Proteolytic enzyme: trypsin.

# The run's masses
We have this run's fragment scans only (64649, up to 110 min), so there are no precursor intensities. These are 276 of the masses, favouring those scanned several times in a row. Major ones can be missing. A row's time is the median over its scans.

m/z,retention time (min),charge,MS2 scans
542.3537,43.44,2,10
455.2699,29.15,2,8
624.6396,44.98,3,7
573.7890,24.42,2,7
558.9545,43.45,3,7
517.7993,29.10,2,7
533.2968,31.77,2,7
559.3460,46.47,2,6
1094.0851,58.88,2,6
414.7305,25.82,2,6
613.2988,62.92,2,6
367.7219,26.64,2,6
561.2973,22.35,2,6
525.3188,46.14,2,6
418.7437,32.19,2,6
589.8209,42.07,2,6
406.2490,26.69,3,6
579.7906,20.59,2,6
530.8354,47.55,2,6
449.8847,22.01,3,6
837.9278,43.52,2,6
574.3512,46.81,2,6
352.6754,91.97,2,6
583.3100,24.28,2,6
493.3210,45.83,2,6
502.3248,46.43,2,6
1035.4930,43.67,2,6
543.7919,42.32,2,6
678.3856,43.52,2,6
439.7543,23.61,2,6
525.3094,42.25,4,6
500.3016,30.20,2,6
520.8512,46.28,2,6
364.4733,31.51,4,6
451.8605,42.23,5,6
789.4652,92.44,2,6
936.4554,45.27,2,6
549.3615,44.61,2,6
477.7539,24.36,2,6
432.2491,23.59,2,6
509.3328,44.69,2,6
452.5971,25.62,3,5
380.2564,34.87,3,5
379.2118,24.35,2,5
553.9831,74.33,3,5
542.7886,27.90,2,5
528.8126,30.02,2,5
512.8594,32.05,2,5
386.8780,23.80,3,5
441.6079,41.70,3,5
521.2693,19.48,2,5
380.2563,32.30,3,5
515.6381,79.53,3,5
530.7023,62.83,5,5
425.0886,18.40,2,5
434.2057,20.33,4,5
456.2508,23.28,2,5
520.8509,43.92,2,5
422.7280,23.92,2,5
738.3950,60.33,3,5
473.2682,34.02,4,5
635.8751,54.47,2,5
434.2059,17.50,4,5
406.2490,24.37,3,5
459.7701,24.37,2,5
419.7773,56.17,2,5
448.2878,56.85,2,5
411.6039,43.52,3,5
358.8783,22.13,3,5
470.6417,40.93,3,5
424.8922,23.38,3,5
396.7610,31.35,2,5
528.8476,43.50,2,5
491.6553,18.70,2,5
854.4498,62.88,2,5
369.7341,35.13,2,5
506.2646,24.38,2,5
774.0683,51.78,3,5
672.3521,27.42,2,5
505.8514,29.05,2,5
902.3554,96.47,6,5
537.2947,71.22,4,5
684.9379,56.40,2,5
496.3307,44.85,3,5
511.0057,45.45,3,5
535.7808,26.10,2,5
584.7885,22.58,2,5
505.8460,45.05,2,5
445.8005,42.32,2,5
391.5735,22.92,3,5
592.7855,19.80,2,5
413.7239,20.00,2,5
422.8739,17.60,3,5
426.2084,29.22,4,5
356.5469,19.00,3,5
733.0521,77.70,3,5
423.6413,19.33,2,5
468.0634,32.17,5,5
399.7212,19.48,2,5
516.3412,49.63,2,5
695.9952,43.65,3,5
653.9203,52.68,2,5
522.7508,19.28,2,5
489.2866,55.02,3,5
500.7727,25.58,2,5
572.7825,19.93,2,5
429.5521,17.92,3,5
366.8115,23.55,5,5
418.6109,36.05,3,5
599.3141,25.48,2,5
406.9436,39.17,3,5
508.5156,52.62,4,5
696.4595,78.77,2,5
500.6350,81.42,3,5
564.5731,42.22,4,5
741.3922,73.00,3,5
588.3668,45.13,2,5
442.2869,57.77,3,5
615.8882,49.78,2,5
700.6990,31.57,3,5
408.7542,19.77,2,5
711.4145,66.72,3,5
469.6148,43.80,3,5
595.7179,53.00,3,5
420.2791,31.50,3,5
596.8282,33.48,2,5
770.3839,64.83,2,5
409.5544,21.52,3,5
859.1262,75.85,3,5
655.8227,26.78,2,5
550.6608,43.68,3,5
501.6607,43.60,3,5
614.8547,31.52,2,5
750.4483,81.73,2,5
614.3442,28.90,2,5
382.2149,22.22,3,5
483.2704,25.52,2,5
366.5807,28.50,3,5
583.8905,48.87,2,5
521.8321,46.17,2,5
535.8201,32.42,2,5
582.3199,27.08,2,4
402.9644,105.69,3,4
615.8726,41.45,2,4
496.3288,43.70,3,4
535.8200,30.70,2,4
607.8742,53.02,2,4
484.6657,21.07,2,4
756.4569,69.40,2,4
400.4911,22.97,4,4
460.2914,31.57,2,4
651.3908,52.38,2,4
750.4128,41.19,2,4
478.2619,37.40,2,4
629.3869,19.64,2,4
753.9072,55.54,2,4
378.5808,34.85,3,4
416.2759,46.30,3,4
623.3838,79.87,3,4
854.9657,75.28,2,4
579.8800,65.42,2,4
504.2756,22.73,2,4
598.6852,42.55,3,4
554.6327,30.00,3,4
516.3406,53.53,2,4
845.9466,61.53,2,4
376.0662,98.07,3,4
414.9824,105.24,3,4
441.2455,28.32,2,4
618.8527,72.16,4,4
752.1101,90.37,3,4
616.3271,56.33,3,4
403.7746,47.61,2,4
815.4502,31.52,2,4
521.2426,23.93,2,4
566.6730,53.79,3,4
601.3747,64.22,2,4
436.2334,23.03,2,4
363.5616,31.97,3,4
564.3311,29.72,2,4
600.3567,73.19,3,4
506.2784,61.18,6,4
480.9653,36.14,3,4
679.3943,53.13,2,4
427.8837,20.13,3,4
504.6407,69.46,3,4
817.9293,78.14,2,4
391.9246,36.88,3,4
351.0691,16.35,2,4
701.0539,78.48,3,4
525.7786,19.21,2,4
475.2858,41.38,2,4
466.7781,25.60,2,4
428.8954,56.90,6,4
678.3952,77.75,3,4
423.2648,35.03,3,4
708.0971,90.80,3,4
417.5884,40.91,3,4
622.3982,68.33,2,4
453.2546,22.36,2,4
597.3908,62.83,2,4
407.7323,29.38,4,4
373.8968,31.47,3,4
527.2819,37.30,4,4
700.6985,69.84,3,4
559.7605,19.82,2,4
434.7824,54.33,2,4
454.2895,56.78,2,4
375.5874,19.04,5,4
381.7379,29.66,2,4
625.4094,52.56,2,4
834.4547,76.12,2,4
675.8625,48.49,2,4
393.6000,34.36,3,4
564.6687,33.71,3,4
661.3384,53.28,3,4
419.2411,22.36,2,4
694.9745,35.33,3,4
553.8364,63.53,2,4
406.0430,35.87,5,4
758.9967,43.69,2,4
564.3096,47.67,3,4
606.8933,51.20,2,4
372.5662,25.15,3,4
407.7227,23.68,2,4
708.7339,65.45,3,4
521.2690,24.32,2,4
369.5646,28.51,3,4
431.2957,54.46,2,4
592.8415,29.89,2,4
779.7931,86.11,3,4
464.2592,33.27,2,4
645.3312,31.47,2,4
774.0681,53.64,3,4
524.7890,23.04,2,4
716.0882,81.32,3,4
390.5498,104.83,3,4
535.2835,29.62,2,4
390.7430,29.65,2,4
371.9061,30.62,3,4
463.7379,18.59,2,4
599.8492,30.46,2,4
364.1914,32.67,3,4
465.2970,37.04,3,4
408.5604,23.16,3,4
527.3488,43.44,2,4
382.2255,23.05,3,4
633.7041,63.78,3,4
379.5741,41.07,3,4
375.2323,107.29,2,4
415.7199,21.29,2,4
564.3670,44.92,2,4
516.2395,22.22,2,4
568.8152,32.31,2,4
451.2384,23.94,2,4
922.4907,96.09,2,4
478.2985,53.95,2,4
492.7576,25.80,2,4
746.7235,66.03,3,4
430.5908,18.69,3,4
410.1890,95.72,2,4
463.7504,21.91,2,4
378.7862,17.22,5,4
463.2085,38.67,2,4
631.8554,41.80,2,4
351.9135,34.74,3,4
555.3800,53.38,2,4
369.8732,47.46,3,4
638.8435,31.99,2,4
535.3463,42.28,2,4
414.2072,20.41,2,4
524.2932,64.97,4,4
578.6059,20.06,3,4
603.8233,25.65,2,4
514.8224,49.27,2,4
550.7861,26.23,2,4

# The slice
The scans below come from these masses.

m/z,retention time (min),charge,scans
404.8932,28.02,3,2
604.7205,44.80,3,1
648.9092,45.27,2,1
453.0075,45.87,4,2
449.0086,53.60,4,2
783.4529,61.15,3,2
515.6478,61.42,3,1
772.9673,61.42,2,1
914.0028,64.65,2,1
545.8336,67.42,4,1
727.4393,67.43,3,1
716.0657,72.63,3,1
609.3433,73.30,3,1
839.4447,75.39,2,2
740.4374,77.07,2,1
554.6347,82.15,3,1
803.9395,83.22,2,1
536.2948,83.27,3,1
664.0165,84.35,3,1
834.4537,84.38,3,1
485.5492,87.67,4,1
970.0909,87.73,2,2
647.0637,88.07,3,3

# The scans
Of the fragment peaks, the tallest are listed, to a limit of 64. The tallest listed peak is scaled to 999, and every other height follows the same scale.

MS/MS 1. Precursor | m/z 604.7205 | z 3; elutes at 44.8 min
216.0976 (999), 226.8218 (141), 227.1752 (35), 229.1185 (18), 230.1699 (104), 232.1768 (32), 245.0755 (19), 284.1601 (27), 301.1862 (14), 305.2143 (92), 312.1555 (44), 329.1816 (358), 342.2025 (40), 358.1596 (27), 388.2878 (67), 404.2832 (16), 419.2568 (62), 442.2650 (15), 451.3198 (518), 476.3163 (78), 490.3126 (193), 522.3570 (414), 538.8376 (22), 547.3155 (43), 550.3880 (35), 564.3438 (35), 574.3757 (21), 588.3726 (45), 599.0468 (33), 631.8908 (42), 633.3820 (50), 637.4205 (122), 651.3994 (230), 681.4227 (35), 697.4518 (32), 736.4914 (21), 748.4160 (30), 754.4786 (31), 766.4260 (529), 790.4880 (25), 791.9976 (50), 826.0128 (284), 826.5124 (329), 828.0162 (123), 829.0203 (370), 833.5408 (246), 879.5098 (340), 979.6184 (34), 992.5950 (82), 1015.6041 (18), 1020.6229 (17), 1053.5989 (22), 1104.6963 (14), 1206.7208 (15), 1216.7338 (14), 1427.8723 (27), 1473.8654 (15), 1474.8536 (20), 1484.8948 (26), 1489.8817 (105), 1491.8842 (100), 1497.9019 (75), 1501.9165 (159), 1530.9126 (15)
Fragment annotation: 451.3198 y1+ +K[+304.2071] | 550.3880 y2+ +V | 637.4205 y3+ +S | 736.4914 y4+ +V | 833.5408 y5+ +P | 697.4518 y7++ +QK[+304.2071] | 419.2568 b1+ +[+304.2071]-N | 547.3155 b2+ +Q | 979.6184 b3+ +K[+304.2071] | 490.3126 b3++ | 538.8376 b4++ +P | 588.3726 b5++ +V | 631.8908 b6++ +S | 681.4227 b7++ +V | 599.0468 parent-NH3+++ | 284.1601 PVS internal | 305.2143 cleaved tag
Proposed peptide: [+304.2071]-NQK[+304.2071]PVSVK[+304.2071] [secure, 99%]

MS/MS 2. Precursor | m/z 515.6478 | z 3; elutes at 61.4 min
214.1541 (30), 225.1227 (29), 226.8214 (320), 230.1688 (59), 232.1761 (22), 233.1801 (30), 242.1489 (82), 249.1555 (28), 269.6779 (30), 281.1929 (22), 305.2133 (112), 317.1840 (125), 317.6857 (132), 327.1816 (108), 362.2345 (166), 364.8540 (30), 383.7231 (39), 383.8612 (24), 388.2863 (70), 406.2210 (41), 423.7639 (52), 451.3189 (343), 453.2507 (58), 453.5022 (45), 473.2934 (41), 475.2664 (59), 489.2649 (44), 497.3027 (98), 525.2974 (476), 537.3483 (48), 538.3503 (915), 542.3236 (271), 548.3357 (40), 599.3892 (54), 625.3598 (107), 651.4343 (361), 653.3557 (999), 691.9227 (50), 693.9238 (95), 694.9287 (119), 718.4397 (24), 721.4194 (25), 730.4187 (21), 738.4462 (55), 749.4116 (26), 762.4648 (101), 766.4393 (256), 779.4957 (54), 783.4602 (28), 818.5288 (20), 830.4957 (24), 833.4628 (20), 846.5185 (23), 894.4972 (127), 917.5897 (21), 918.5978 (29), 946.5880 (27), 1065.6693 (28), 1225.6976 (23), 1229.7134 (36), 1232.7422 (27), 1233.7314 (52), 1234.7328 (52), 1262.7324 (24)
Fragment annotation: 451.3189 y1+ +K[+304.2071] | 538.3503 y2+ +S | 269.6779 y2++ | 651.4343 y3+ +I | 779.4957 y4+ +Q | 362.2345 b1+ +[+304.2071]-G | 525.2974 b2+ +Y | 653.3557 b3+ +Q | 766.4393 b4+ +L | 894.4972 b5+ +Q | 762.4648 y4-NH3+ | 749.4116 b4-NH3+ | 497.3027 a2+ | 625.3598 a3+ | 738.4462 a4+ | 214.1541 QL-CO internal | 242.1489 QL internal | 305.2133 cleaved tag
Proposed peptide: [+304.2071]-GYQLQISK[+304.2071] [secure, 99%]

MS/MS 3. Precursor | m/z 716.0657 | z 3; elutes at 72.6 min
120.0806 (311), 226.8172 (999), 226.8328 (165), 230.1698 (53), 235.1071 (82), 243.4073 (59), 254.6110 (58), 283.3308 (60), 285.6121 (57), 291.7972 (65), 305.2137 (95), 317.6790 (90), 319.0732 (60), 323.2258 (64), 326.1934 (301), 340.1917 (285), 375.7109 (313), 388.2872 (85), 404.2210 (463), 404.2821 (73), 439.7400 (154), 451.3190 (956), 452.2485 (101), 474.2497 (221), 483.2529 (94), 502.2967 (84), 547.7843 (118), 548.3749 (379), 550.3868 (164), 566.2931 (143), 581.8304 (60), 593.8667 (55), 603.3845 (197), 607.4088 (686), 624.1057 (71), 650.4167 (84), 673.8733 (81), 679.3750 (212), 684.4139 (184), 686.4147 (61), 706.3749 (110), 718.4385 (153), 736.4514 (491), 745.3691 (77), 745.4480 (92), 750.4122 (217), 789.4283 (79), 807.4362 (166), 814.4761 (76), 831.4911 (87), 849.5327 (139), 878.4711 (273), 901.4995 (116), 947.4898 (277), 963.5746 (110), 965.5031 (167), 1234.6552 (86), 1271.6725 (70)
Fragment annotation: 451.3190 y1+ +K[+304.2071] | 550.3868 y2+ +V | 607.4088 y3+ +G | 736.4514 y4+ +E | 849.5327 y5+ +I | 963.5746 y6+ +N | 452.2485 b1+ +[+304.2071]-M[+15.9949] | 566.2931 b2+ +N | 679.3750 b3+ +I | 750.4122 b4+ +A | 807.4362 b5+ +G | 878.4711 b6+ +A | 965.5031 b7+ +S | 718.4385 y4-H2O+ | 502.2967 b2-CH4SO+ | 686.4147 b4-CH4SO+ | 789.4283 b5-H2O+ | 814.4761 b6-CH4SO+ | 901.4995 b7-CH4SO+ | 947.4898 b7-H2O+ | 235.1071 SF internal | 120.0806 immonium F | 305.2137 cleaved tag
Proposed peptide: [+304.2071]-M[+15.9949]NIAGASFANIEGVK[+304.2071] [secure, 99%]

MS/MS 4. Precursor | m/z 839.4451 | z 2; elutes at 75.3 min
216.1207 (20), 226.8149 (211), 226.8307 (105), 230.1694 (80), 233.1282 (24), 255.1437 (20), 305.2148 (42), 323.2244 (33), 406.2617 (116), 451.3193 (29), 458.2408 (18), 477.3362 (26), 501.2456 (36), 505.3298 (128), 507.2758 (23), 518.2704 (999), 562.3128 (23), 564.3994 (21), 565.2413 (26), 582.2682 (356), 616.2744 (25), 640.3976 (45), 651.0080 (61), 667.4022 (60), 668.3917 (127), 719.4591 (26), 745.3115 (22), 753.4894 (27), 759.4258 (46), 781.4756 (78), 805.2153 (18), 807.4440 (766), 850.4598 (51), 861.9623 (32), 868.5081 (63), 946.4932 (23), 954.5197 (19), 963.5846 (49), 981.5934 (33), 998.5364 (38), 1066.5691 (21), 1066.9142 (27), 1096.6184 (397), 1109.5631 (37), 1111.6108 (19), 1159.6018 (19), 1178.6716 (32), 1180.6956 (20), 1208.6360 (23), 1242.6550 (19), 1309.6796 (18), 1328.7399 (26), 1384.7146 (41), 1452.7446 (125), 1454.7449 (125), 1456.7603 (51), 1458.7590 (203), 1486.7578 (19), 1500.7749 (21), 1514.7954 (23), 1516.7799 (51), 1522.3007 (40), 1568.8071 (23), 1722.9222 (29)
Fragment annotation: 582.2682 y4+ | 406.2617 b1+ +[+304.2071]-T | 505.3298 b2+ +V | 668.3917 b3+ +Y | 781.4756 b4+ +L | 868.5081 b5+ +S | 981.5934 b6+ +L | 1096.6184 b7+ +D | 518.2704 y4-CH4SO+ | 565.2413 y4-NH3+ | 946.4932 y8-CH4SO+ | 1109.5631 y9-CH4SO+ | 1208.6360 y10-CH4SO+ | 963.5846 b6-H2O+ | 477.3362 a2+ | 640.3976 a3+ | 807.4440 parent-CH4SO++ | 305.2148 cleaved tag
Proposed peptide: [+304.2071]-TVYLSLDPYM[+15.9949]R [secure, 99%]

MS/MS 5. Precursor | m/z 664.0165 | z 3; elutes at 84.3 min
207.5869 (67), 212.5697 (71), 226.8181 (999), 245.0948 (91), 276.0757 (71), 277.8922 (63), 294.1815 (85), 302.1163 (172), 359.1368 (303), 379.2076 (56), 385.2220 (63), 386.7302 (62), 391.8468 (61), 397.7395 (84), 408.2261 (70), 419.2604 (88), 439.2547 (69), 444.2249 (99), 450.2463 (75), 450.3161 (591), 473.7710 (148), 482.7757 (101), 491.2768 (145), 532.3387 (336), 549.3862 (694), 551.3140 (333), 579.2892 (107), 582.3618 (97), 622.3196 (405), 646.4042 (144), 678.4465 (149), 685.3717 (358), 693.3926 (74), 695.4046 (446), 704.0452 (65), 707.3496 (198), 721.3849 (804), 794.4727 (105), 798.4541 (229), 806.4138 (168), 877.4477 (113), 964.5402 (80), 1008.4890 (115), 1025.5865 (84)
Fragment annotation: 379.2076 y3+ +FGR | 450.2463 y4+ +A | 579.2892 y5+ +E | 707.3496 y6+ +Q | 806.4138 y7+ +V | 877.4477 y8+ +A | 1008.4890 y9+ +M | 419.2604 b1+ +[+304.2071]-N | 532.3387 b2+ +L | 695.4046 b3+ +Y | 794.4727 b4+ +V | 964.5402 b6-H2O+
Proposed peptide: [+304.2071]-NLYVTSMAVQEAFGR [secure, 99%]

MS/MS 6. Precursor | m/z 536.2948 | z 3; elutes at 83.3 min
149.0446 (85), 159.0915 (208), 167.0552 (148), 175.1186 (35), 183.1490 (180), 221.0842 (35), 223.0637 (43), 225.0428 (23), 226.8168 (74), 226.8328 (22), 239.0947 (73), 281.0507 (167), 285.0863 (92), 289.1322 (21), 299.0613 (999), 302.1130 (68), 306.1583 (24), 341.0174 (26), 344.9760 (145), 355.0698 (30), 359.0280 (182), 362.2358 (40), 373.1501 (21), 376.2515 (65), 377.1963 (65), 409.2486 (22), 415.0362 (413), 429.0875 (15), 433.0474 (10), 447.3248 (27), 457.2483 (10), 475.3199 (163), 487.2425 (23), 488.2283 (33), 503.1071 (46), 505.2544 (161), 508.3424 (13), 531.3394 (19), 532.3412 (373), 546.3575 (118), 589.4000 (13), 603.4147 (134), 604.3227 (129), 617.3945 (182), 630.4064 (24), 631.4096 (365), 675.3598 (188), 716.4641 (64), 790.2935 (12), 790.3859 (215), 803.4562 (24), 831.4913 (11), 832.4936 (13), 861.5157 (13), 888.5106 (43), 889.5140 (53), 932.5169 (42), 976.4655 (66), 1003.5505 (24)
Fragment annotation: 175.1186 y1+ +R | 306.1583 y2+ +M | 377.1963 y3+ +A | 505.2544 y4+ +Q | 604.3227 y5+ +V | 675.3598 y6+ +A | 790.3859 y7+ +D | 976.4655 y8+ +W | 362.2358 b1+ +[+304.2071]-G | 475.3199 b2+ +L | 532.3412 b3+ +G | 631.4096 b4+ +V | 932.5169 b6+ +WD | 1003.5505 b7+ +A | 289.1322 y2-NH3+ | 487.2425 y4-H2O+ | 488.2283 y4-NH3+ | 447.3248 a2+ | 603.4147 a4+ | 373.1501 WDA internal | 159.0915 immonium W
Proposed peptide: [+304.2071]-GLGVWDAVQAMR [secure, 99%]

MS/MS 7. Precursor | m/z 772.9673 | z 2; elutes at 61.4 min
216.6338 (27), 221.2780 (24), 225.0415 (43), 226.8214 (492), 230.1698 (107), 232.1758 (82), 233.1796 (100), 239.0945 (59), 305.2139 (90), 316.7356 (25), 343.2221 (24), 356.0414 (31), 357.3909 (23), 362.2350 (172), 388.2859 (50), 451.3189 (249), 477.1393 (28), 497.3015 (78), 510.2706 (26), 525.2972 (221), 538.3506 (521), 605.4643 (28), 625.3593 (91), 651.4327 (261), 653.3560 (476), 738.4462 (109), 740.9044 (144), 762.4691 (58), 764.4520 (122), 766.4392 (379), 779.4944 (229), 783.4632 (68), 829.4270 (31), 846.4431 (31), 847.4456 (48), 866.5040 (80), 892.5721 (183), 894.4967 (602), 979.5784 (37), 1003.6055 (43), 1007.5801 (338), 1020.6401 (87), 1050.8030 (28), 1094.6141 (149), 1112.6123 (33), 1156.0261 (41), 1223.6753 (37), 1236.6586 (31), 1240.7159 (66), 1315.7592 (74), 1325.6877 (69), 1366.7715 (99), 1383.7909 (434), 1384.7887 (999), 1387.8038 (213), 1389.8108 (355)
Same neutral mass as scan 2, at another charge and at about the same time. The peaks in common include scan 2's b2+, b3+, b4+, b5+, y1+, y2+, y3+ and y4+.
Fragment annotation: 451.3189 y1+ +K[+304.2071] | 538.3506 y2+ +S | 651.4327 y3+ +I | 779.4944 y4+ +Q | 892.5721 y5+ +L | 1020.6401 y6+ +Q | 362.2350 b1+ +[+304.2071]-G | 525.2972 b2+ +Y | 653.3560 b3+ +Q | 766.4392 b4+ +L | 894.4967 b5+ +Q | 1007.5801 b6+ +I | 1094.6141 b7+ +S | 762.4691 y4-NH3+ | 1003.6055 y6-NH3+ | 497.3015 a2+ | 625.3593 a3+ | 738.4462 a4+ | 866.5040 a5+ | 764.4520 parent-NH3++ | 305.2139 cleaved tag
Proposed peptide: [+304.2071]-GYQLQISK[+304.2071] [secure, 99%]

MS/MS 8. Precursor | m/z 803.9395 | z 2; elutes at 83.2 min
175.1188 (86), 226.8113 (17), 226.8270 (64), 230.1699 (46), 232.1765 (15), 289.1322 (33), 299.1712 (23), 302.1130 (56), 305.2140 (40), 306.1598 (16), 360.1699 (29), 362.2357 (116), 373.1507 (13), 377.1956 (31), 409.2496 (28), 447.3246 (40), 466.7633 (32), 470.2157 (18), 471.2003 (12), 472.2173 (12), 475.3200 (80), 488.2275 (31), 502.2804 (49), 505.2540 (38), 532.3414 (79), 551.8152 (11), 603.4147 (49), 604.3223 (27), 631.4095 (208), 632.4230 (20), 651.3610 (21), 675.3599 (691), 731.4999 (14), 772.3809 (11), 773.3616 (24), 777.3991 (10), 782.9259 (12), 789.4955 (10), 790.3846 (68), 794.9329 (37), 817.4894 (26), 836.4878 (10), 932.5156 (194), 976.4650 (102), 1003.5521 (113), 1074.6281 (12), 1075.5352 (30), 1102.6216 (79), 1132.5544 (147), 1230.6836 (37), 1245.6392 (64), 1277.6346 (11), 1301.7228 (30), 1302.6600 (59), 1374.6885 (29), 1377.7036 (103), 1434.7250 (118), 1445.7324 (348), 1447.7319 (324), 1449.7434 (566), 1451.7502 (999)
The same neutral mass as scan 6, in a different charge state and at about the same time. Recurring here: that scan's y1+, y2+, y3+, y4+, y5+, y6+, y7+ and y8+.
Fragment annotation: 175.1188 y1+ +R | 306.1598 y2+ +M | 377.1956 y3+ +A | 505.2540 y4+ +Q | 604.3223 y5+ +V | 675.3599 y6+ +A | 790.3846 y7+ +D | 976.4650 y8+ +W | 1075.5352 y9+ +V | 1132.5544 y10+ +G | 1245.6392 y11+ +L | 362.2357 b1+ +[+304.2071]-G | 475.3200 b2+ +L | 532.3414 b3+ +G | 631.4095 b4+ +V | 817.4894 b5+ +W | 932.5156 b6+ +D | 1003.5521 b7+ +A | 1102.6216 b8+ +V | 1230.6836 b9+ +Q | 1301.7228 b10+ +A | 289.1322 y2-NH3+ | 360.1699 y3-NH3+ | 488.2275 y4-NH3+ | 772.3809 y7-H2O+ | 773.3616 y7-NH3+ | 447.3246 a2+ | 603.4147 a4+ | 789.4955 a5+ | 1074.6281 a8+ | 794.9329 parent-H2O++ | 299.1712 AVQ internal | 302.1130 WD internal | 373.1507 WDA internal | 472.2173 VWDA internal | 305.2140 cleaved tag
Proposed peptide: [+304.2071]-GLGVWDAVQAMR [secure, 99%]

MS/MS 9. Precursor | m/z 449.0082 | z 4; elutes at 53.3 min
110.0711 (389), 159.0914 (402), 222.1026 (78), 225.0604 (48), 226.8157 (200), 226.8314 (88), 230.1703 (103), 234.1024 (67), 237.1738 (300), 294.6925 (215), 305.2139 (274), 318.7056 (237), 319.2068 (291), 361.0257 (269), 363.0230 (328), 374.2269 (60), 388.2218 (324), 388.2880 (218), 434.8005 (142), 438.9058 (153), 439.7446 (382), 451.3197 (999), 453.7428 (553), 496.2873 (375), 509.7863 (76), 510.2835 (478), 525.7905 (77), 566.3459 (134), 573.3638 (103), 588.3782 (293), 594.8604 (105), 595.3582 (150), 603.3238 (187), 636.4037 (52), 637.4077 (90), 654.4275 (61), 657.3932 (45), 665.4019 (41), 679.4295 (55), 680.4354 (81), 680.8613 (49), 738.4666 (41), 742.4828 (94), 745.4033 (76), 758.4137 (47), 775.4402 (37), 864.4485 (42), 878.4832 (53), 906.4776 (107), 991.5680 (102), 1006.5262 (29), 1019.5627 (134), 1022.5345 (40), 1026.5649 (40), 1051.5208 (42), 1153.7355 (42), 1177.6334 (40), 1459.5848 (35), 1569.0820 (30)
Fragment annotation: 451.3197 y1+ +K[+304.2071] | 588.3782 y2+ +H | 294.6925 y2++ | 775.4402 b4+ | 388.2218 b4++ | 906.4776 b5+ +M | 453.7428 b5++ | 1019.5627 b6+ +L | 510.2835 b6++ | 603.3238 b7++ +W | 758.4137 b4-NH3+ | 878.4832 a5+ | 991.5680 a6+ | 110.0711 immonium H | 159.0914 immonium W | 305.2139 cleaved tag
Proposed peptide: [+304.2071]-RAENMLWHK[+304.2071] [secure, 99%]

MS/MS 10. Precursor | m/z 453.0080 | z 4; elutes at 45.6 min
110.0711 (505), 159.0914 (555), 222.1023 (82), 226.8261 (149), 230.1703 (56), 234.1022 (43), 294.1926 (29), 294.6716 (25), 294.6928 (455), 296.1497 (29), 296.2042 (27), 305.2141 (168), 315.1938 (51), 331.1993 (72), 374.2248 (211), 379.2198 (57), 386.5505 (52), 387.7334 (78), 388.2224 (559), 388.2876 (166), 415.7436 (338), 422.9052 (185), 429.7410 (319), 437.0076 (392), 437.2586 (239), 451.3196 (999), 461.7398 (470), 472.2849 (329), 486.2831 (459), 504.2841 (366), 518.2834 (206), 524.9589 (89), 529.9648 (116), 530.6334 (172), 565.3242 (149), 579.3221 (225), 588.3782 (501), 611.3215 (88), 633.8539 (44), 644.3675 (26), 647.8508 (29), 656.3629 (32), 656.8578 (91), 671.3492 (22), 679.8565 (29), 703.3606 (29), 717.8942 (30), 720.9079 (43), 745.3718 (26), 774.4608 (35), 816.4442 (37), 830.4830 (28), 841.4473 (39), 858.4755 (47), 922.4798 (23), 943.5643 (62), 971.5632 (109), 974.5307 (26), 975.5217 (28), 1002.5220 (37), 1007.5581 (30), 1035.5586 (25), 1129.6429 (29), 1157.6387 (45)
Relative to scan 9, this peptide measures about 16.00 Da heavier. The peaks in common include that scan's b4++, y1+, y2+ and y2++. Shifted by that mass, divided by the ion's charge: that scan's b5+ to 922.4798, b5++ to 461.7398, b6+ to 1035.5586, b6++ to 518.2834, b7++ to 611.3215.
Fragment annotation: 451.3196 y1+ +K[+304.2071] | 588.3782 y2+ +H | 294.6928 y2++ | 774.4608 y3+ +W | 387.7334 y3++ | 331.1993 b3++ +[+304.2071]-RAE | 388.2224 b4++ +N | 922.4798 b5+ +M[+15.9949] | 461.7398 b5++ | 1035.5586 b6+ +L | 518.2834 b6++ | 611.3215 b7++ +W | 679.8565 b8++ +H | 644.3675 b3-NH3+ | 379.2198 b4-H2O++ | 858.4755 b5-CH4SO+ | 971.5632 b6-CH4SO+ | 1157.6387 b7-CH4SO+ | 1007.5581 a6+ | 437.0076 parent-CH4SO++++ | 110.0711 immonium H | 159.0914 immonium W | 305.2141 cleaved tag | 437.2586 parent-CH4SO++++ 13C
Proposed peptide: [+304.2071]-RAENM[+15.9949]LWHK[+304.2071] [secure, 99%]

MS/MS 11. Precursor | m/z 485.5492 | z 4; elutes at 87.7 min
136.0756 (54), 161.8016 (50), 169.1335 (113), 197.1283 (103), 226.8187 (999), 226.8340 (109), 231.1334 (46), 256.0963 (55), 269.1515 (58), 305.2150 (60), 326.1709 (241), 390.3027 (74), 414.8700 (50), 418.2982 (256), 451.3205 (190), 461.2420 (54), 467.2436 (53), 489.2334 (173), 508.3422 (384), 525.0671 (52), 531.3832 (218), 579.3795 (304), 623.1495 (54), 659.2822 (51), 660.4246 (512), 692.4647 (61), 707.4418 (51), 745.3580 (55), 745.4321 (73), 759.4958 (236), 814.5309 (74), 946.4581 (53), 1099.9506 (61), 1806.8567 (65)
Fragment annotation: 451.3205 y1+ +K[+304.2071] | 508.3422 y2+ +G | 579.3795 y3+ +A | 692.4647 y4+ +I | 418.2982 b1+ +[+304.2071]-L | 531.3832 b2+ +I | 660.4246 b3+ +E | 759.4958 b4+ +V | 390.3027 a1+ | 169.1335 VP-CO internal | 197.1283 VP internal | 326.1709 EVP internal | 489.2334 PVEY internal | 136.0756 immonium Y | 305.2150 cleaved tag
Proposed peptide: [+304.2071]-LIEVPVEYIAGK[+304.2071] [secure, 99%]

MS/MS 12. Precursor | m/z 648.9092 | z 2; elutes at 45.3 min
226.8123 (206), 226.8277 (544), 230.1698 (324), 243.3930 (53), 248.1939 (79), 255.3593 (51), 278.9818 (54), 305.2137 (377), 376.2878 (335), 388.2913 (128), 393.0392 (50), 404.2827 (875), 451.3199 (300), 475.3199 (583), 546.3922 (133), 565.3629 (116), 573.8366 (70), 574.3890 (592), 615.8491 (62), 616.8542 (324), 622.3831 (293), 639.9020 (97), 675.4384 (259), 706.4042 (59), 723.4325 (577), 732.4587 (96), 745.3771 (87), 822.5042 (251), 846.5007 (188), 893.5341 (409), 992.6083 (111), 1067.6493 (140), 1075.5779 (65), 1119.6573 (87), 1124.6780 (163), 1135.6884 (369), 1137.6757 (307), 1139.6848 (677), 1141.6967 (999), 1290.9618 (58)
Fragment annotation: 451.3199 y1+ +K[+304.2071] | 565.3629 y2+ +N | 622.3831 y3+ +G | 723.4325 y4+ +T | 822.5042 y5+ +V | 893.5341 y6+ +A | 404.2827 b1+ +[+304.2071]-V | 475.3199 b2+ +A | 574.3890 b3+ +V | 675.4384 b4+ +T | 732.4587 b5+ +G | 846.5007 b6+ +N | 706.4042 y4-NH3+ | 376.2878 a1+ | 546.3922 a3+ | 639.9020 parent-H2O++ | 305.2137 cleaved tag
Proposed peptide: [+304.2071]-VAVTGNK[+304.2071] [secure, 99%]

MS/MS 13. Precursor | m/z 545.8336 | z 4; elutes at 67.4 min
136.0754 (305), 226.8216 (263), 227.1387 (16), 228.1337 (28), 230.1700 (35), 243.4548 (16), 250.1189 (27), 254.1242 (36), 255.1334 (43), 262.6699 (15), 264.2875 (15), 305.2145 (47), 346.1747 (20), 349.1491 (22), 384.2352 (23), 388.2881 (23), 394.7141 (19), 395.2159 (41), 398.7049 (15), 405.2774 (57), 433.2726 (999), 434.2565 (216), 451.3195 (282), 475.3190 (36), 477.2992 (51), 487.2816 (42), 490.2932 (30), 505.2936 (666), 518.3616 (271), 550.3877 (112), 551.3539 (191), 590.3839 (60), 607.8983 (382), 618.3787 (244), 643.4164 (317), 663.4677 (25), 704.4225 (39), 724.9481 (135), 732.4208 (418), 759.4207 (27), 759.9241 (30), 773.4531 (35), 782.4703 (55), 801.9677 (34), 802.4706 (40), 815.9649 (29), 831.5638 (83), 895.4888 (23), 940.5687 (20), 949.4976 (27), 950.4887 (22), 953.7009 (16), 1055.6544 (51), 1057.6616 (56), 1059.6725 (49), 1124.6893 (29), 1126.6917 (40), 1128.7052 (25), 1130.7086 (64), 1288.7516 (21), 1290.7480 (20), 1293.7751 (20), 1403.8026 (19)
Fragment annotation: 451.3195 y1+ +K[+304.2071] | 550.3877 y2+ +V | 663.4677 y3+ +L | 831.5638 y5+ +PA | 551.3539 y7++ +NR | 607.8983 y8++ +I | 643.4164 y9++ +A | 724.9481 y10++ +Y | 434.2565 b1+ +[+304.2071]-E | 505.2936 b2+ +A | 618.3787 b3+ +L | 732.4208 b4+ +N | 895.4888 b5+ +Y | 759.4207 b11++ | 815.9649 b12++ +L | 773.4531 y11-NH3++ | 487.2816 b2-H2O+ | 949.4976 b6-NH3+ | 477.2992 a2+ | 590.3839 a3+ | 704.4225 a4+ | 228.1337 LN internal | 349.1491 NYA internal | 384.2352 INR internal | 136.0754 immonium Y | 305.2145 cleaved tag | 759.9241 b11++ 13C
Proposed peptide: [+304.2071]-EALNYAINRPALVK[+304.2071] [secure, 99%]

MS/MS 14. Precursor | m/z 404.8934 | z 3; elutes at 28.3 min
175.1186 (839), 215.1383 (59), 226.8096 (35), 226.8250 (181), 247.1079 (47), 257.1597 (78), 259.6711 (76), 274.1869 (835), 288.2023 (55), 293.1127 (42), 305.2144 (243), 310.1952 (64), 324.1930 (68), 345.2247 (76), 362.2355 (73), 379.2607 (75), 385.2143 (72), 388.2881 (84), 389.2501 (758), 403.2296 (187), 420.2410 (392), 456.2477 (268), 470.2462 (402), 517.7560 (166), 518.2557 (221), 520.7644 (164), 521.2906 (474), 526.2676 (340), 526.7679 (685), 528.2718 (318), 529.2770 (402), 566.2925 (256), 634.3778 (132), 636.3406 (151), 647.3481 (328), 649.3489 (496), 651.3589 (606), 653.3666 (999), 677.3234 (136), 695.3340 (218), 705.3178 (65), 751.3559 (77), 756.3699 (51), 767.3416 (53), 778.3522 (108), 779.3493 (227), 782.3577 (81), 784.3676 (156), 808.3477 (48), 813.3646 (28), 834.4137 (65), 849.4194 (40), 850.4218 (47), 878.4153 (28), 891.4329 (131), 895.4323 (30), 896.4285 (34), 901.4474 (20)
Fragment annotation: 175.1186 y1+ +R | 274.1869 y2+ +V | 403.2296 y3+ +E | 566.2925 y4+ +Y | 695.3340 y5+ +E | 362.2355 b1+ +[+304.2071]-G | 259.6711 b2++ +R | 324.1930 b3++ +E | 470.2462 b5++ +YE | 257.1597 y2-NH3+ | 677.3234 y5-H2O+ | 834.4137 y6-NH3+ | 305.2144 cleaved tag
Proposed peptide: [+304.2071]-GREYEVR [secure, 99%]

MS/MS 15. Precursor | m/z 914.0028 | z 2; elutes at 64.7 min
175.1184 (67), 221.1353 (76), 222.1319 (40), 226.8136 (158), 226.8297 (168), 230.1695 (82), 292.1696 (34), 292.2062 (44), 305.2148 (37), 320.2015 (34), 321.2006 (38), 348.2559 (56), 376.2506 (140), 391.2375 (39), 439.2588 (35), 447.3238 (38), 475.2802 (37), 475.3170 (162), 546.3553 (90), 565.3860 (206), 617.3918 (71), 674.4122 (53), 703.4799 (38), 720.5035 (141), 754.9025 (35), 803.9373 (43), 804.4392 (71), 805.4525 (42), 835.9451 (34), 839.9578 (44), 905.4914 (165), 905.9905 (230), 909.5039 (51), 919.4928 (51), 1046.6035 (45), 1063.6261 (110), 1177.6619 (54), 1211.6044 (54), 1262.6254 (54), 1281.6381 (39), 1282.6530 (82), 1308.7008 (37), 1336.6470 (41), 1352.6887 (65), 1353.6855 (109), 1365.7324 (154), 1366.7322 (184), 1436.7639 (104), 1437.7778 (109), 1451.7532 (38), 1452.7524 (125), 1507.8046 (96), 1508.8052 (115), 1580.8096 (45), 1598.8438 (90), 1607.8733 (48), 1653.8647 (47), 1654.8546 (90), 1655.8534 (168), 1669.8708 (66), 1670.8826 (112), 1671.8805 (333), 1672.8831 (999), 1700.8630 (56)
Fragment annotation: none made
Proposed peptide: no peptide assigned

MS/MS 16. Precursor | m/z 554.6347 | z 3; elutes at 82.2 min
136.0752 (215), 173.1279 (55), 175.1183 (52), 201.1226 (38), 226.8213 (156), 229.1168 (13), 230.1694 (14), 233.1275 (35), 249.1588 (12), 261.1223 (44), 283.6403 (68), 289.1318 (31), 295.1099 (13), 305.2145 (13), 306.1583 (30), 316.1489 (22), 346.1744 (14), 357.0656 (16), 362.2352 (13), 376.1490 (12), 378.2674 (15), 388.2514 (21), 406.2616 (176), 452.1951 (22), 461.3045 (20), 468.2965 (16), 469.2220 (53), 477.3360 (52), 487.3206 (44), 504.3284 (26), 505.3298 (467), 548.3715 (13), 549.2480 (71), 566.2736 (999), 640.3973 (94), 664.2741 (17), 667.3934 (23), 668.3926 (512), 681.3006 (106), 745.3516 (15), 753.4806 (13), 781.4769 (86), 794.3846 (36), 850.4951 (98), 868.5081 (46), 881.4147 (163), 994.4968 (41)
Compared with scan 4, the neutral mass is about 15.99 Da lighter. The peaks in common include that scan's b1+, b2+, b3+, b4+ and b5+. Shifted by that mass: that scan's y4+ to 566.2736.
Fragment annotation: 175.1183 y1+ +R | 306.1583 y2+ +M | 469.2220 y3+ +Y | 566.2736 y4+ +P | 283.6403 y4++ | 681.3006 y5+ +D | 794.3846 y6+ +L | 881.4147 y7+ +S | 994.4968 y8+ +L | 406.2616 b1+ +[+304.2071]-T | 505.3298 b2+ +V | 668.3926 b3+ +Y | 781.4769 b4+ +L | 868.5081 b5+ +S | 289.1318 y2-NH3+ | 452.1951 y3-NH3+ | 549.2480 y4-NH3+ | 664.2741 y5-NH3+ | 487.3206 b2-H2O+ | 850.4951 b5-H2O+ | 378.2674 a1+ | 477.3360 a2+ | 640.3973 a3+ | 753.4806 a4+ | 173.1279 LS-CO internal | 201.1226 LS internal | 229.1168 LD internal | 233.1275 PY-CO internal | 261.1223 PY internal | 295.1099 YM internal | 316.1489 SLD internal | 376.1490 DPY internal | 136.0752 immonium Y | 305.2145 cleaved tag
Proposed peptide: [+304.2071]-TVYLSLDPYMR [secure, 99%]

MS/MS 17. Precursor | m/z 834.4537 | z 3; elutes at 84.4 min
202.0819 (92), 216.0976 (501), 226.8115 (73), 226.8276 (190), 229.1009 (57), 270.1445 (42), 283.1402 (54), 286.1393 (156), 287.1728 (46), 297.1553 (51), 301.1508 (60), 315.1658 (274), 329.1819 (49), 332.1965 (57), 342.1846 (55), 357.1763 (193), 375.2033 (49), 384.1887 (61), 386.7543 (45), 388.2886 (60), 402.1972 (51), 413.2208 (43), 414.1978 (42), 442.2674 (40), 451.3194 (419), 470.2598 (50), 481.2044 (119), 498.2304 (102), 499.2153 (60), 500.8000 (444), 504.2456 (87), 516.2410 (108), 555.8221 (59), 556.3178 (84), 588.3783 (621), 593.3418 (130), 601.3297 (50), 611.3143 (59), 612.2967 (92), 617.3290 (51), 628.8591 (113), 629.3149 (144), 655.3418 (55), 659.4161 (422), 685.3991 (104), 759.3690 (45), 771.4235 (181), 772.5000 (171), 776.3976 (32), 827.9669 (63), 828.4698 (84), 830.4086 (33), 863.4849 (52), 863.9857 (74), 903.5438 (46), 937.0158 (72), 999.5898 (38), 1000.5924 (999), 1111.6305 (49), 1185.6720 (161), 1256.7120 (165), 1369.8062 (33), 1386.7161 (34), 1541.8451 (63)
Fragment annotation: 451.3194 y1+ +K[+304.2071] | 588.3783 y2+ +H | 659.4161 y3+ +A | 772.5000 y4+ +L | 386.7543 y4++ | 903.5438 y5+ +M | 1000.5924 y6+ +P | 500.8000 y6++ | 1185.6720 y8+ +GQ | 593.3418 y8++ | 1256.7120 y9+ +A | 628.8591 y9++ | 1369.8062 y10+ +I | 685.3991 y10++ | 1541.8451 y12+ +GD | 771.4235 y12++ | 827.9669 y13++ +I | 863.4849 y14++ +A | 937.0158 y15++ +F | 216.0976 b2+ +TN | 315.1658 b3+ +V | 402.1972 b4+ +S | 516.2410 b5+ +N | 776.3976 b7+ +IF | 1111.6305 y7-NH3+ | 556.3178 y7-NH3++ | 297.1553 b3-H2O+ | 384.1887 b4-H2O+ | 498.2304 b5-H2O+ | 499.2153 b5-NH3+ | 611.3143 b6-H2O+ | 612.2967 b6-NH3+ | 759.3690 b7-NH3+ | 830.4086 b8-NH3+ | 287.1728 a3+ | 202.0819 SN internal | 229.1009 PM internal | 283.1402 GQP internal | 286.1393 IGD internal | 301.1508 NVS internal | 332.1965 IFA internal | 342.1846 PML internal | 357.1763 AIGD internal | 375.2033 NIF internal | 413.2208 PMLA internal | 828.4698 y13++ 13C | 863.9857 y14++ 13C
Proposed peptide: TNVSNIFAIGDIAGQPMLAHK[+304.2071] [secure, 99%]

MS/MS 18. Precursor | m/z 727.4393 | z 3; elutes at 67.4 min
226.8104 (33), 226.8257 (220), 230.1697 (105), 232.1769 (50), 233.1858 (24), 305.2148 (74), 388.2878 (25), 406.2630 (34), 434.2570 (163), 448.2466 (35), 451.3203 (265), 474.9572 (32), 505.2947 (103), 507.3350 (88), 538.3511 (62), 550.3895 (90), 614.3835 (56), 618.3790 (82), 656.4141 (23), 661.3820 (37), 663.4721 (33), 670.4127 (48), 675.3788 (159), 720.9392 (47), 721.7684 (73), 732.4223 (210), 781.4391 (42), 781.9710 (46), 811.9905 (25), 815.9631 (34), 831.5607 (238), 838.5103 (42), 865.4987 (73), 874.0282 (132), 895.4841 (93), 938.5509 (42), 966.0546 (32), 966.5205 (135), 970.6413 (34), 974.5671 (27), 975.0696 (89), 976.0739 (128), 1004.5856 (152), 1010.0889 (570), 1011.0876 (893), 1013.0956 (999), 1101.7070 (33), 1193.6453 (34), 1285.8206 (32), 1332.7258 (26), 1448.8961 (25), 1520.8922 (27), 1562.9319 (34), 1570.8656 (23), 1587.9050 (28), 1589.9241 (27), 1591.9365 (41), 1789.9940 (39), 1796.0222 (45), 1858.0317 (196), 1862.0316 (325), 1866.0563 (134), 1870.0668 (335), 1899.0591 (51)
The same neutral mass as scan 13, in a different charge state and at about the same time. Recurring here: that scan's b3+, b4+, b5+, b12++, y1+, y2+, y3+ and y5+.
Fragment annotation: 451.3203 y1+ +K[+304.2071] | 550.3895 y2+ +V | 663.4721 y3+ +L | 831.5607 y5+ +PA | 1101.7070 y7+ +NR | 1285.8206 y9+ +AI | 1448.8961 y10+ +Y | 1562.9319 y11+ +N | 781.9710 y11++ | 838.5103 y12++ +L | 874.0282 y13++ +A | 434.2570 b1+ +[+304.2071]-E | 505.2947 b2+ +A | 618.3790 b3+ +L | 732.4223 b4+ +N | 895.4841 b5+ +Y | 966.5205 b6+ +A | 1193.6453 b8+ +IN | 675.3788 b9++ +R | 815.9631 b12++ +PAL | 865.4987 b13++ +V | 970.6413 y6-NH3+ | 1332.7258 b9-NH3+ | 406.2630 a1+ | 721.7684 parent-NH3+++ | 305.2148 cleaved tag
Proposed peptide: [+304.2071]-EALNYAINRPALVK[+304.2071] [secure, 99%]

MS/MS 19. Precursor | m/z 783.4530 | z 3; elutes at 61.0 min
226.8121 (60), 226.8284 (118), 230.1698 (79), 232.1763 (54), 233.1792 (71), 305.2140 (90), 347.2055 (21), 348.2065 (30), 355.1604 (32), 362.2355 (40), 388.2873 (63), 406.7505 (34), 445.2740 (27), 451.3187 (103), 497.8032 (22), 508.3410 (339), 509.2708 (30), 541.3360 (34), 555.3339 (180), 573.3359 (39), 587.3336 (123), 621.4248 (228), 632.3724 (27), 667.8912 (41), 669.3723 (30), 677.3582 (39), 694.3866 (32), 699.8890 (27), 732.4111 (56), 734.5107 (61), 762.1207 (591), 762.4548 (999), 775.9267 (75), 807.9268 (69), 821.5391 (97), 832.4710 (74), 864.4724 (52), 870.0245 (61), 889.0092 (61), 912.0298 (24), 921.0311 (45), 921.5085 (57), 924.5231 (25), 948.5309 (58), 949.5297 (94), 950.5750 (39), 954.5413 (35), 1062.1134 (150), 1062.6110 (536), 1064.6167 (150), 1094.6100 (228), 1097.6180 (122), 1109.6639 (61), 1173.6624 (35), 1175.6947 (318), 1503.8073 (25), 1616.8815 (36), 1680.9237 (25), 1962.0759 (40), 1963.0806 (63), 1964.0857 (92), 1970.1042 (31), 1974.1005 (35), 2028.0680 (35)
Fragment annotation: 451.3187 y1+ +K[+304.2071] | 508.3410 y2+ +G | 621.4248 y3+ +I | 734.5107 y4+ +I | 821.5391 y5+ +S | 950.5750 y6+ +E | 1175.6947 y9+ +PGA | 870.0245 y11++ +MK[+304.2071] | 362.2355 b1+ +[+304.2071]-G | 509.2708 b2+ +M[+15.9949] | 1173.6624 b5+ +TMK[+304.2071] | 587.3336 b5++ | 699.8890 b8++ +PGA | 807.9268 b10++ +ES | 864.4724 b11++ +I | 949.5297 b13++ +IG | 912.0298 y12-NH3++ | 1970.1042 y13-NH3+ | 445.2740 b2-CH4SO+ | 677.3582 b4-CH4SO+ | 1109.6639 b5-CH4SO+ | 762.1207 parent-CH4SO+++ | 355.1604 PGAE internal | 762.4548 TMK[+304.2071]P internal | 305.2140 cleaved tag
Proposed peptide: [+304.2071]-GM[+15.9949]TMK[+304.2071]PGAESIIGK[+304.2071] [secure, 98%]

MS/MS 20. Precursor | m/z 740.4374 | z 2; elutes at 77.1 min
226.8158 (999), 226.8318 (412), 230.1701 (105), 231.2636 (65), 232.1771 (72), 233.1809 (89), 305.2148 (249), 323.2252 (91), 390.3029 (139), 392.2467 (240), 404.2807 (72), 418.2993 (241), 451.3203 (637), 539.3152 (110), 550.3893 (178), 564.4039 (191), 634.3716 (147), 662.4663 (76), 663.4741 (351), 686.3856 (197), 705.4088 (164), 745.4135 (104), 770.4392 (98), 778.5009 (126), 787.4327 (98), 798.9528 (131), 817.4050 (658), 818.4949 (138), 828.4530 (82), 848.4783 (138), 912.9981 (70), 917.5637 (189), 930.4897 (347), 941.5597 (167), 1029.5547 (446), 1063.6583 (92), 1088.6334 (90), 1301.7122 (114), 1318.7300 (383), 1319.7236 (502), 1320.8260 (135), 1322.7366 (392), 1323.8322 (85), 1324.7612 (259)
Fragment annotation: 451.3203 y1+ +K[+304.2071] | 550.3893 y2+ +V | 663.4741 y3+ +L | 778.5009 y4+ +D | 941.5597 y5+ +Y | 1088.6334 y6+ +F | 392.2467 b1+ +[+304.2071]-S | 539.3152 b2+ +F | 817.4050 b4+ +YD | 930.4897 b5+ +L | 1029.5547 b6+ +V | 305.2148 cleaved tag
Proposed peptide: [+304.2071]-SFYDLVK[+304.2071] [secure, 99%]
Another precursor seems to contribute: [+304.2071]-ISEALVLK[+304.2071], 2+, precursor 740.98. Ions: 564.4039 y2+ | 634.3716 b3+ | 705.4088 b4+ | 818.4949 b5+ | 917.5637 b6+

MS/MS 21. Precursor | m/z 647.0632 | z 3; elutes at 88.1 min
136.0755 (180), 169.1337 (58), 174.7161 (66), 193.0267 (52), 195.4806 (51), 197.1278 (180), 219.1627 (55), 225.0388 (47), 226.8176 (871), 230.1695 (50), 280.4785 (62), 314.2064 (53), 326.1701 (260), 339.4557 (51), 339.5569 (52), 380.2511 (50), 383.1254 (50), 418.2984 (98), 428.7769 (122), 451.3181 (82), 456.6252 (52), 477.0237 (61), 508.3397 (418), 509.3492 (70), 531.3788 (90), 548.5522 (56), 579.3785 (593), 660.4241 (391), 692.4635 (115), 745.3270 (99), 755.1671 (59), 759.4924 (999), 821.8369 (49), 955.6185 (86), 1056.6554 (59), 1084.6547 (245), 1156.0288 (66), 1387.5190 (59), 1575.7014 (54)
Same neutral mass as scan 11, in a different charge state and at about the same time. Recurring here: scan 11's b1+, b2+, b3+, b4+, y1+, y2+, y3+ and y4+.
Fragment annotation: 451.3181 y1+ +K[+304.2071] | 508.3397 y2+ +G | 579.3785 y3+ +A | 692.4635 y4+ +I | 418.2984 b1+ +[+304.2071]-L | 531.3788 b2+ +I | 660.4241 b3+ +E | 759.4924 b4+ +V | 955.6185 b6+ +PV | 1084.6547 b7+ +E | 1056.6554 a7+ | 169.1337 VP-CO internal | 197.1278 VP internal | 326.1701 EVP internal | 136.0755 immonium Y
Proposed peptide: [+304.2071]-LIEVPVEYIAGK[+304.2071] [secure, 99%]

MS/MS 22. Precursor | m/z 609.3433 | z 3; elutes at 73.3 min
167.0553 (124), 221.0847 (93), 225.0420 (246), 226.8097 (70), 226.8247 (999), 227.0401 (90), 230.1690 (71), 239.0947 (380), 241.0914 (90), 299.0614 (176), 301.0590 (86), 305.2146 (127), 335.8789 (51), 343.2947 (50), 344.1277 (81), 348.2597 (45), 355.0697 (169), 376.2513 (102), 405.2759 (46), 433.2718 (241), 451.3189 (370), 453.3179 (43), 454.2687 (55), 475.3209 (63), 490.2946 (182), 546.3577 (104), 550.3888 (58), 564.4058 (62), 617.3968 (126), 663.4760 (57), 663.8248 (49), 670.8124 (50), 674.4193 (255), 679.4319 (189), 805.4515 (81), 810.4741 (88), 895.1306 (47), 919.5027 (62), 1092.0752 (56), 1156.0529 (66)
Fragment annotation: 451.3189 y1+ +K[+304.2071] | 564.4058 y2+ +L | 679.4319 y3+ +D | 810.4741 y4+ +M | 454.2687 y5++ +P | 376.2513 b1+ +[+304.2071]-A | 475.3209 b2+ +V | 546.3577 b3+ +A | 617.3968 b4+ +A | 674.4193 b5+ +G | 805.4515 b6+ +M | 919.5027 b7+ +N | 348.2597 a1+ | 344.1277 PMD internal | 305.2146 cleaved tag
Proposed peptide: [+304.2071]-AVAAGMNPMDLK[+304.2071] [secure, 99%]

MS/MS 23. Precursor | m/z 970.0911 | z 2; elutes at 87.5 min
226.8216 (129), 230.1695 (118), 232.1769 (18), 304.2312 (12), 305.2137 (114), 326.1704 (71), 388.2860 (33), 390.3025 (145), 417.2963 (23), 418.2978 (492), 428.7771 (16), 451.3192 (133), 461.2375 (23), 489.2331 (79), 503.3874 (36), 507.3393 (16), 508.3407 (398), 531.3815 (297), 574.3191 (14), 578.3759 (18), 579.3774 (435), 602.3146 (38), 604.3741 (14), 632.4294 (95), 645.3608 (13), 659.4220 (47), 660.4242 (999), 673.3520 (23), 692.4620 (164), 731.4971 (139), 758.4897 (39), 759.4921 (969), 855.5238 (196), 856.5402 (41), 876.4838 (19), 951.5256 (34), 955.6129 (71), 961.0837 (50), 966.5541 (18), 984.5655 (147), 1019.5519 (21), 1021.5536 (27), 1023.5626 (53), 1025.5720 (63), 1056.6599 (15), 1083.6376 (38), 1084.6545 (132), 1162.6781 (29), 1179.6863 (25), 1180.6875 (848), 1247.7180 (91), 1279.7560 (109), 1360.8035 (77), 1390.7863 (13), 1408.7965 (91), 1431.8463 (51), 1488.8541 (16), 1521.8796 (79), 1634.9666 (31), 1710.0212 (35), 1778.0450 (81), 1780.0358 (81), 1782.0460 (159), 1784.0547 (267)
The same neutral mass as scan 11, in a different charge state and at about the same time. Recurring here: that scan's b1+, b2+, b3+, b4+, y1+, y2+, y3+ and y4+.
Fragment annotation: 451.3192 y1+ +K[+304.2071] | 508.3407 y2+ +G | 579.3774 y3+ +A | 692.4620 y4+ +I | 855.5238 y5+ +Y | 984.5655 y6+ +E | 1083.6376 y7+ +V | 1180.6875 y8+ +P | 1279.7560 y9+ +V | 1408.7965 y10+ +E | 1521.8796 y11+ +I | 418.2978 b1+ +[+304.2071]-L | 531.3815 b2+ +I | 660.4242 b3+ +E | 759.4921 b4+ +V | 856.5402 b5+ +P | 955.6129 b6+ +V | 1084.6545 b7+ +E | 1247.7180 b8+ +Y | 1360.8035 b9+ +I | 1431.8463 b10+ +A | 1488.8541 b11+ +G | 966.5541 y6-H2O+ | 1162.6781 y8-H2O+ | 1390.7863 y10-H2O+ | 390.3025 a1+ | 503.3874 a2+ | 632.4294 a3+ | 731.4971 a4+ | 1056.6599 a7+ | 961.0837 parent-H2O++ | 326.1704 EVP internal | 489.2331 PVEY internal | 602.3146 PVEYI internal | 673.3520 PVEYIA internal | 305.2137 cleaved tag
Proposed peptide: [+304.2071]-LIEVPVEYIAGK[+304.2071] [secure, 99%]

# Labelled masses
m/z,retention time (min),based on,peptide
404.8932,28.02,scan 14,[+304.2071]-GREYEVR
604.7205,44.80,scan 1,[+304.2071]-NQK[+304.2071]PVSVK[+304.2071]
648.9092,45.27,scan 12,[+304.2071]-VAVTGNK[+304.2071]
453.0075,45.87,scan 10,[+304.2071]-RAENM[+15.9949]LWHK[+304.2071]
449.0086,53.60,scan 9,[+304.2071]-RAENMLWHK[+304.2071]
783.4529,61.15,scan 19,[+304.2071]-GM[+15.9949]TMK[+304.2071]PGAESIIGK[+304.2071]
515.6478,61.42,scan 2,[+304.2071]-GYQLQISK[+304.2071]
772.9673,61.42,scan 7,[+304.2071]-GYQLQISK[+304.2071]
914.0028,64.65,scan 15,unknown
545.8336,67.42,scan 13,[+304.2071]-EALNYAINRPALVK[+304.2071]
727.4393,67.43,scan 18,[+304.2071]-EALNYAINRPALVK[+304.2071]
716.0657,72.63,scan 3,[+304.2071]-M[+15.9949]NIAGASFANIEGVK[+304.2071]
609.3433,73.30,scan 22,[+304.2071]-AVAAGMNPMDLK[+304.2071]
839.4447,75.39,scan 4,[+304.2071]-TVYLSLDPYM[+15.9949]R
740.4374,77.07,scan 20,[+304.2071]-SFYDLVK[+304.2071]
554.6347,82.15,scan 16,[+304.2071]-TVYLSLDPYMR
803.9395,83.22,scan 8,[+304.2071]-GLGVWDAVQAMR
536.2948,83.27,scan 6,[+304.2071]-GLGVWDAVQAMR
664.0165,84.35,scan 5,[+304.2071]-NLYVTSMAVQEAFGR
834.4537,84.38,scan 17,TNVSNIFAIGDIAGQPMLAHK[+304.2071]
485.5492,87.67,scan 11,[+304.2071]-LIEVPVEYIAGK[+304.2071]
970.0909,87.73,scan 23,[+304.2071]-LIEVPVEYIAGK[+304.2071]
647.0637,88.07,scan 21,[+304.2071]-LIEVPVEYIAGK[+304.2071]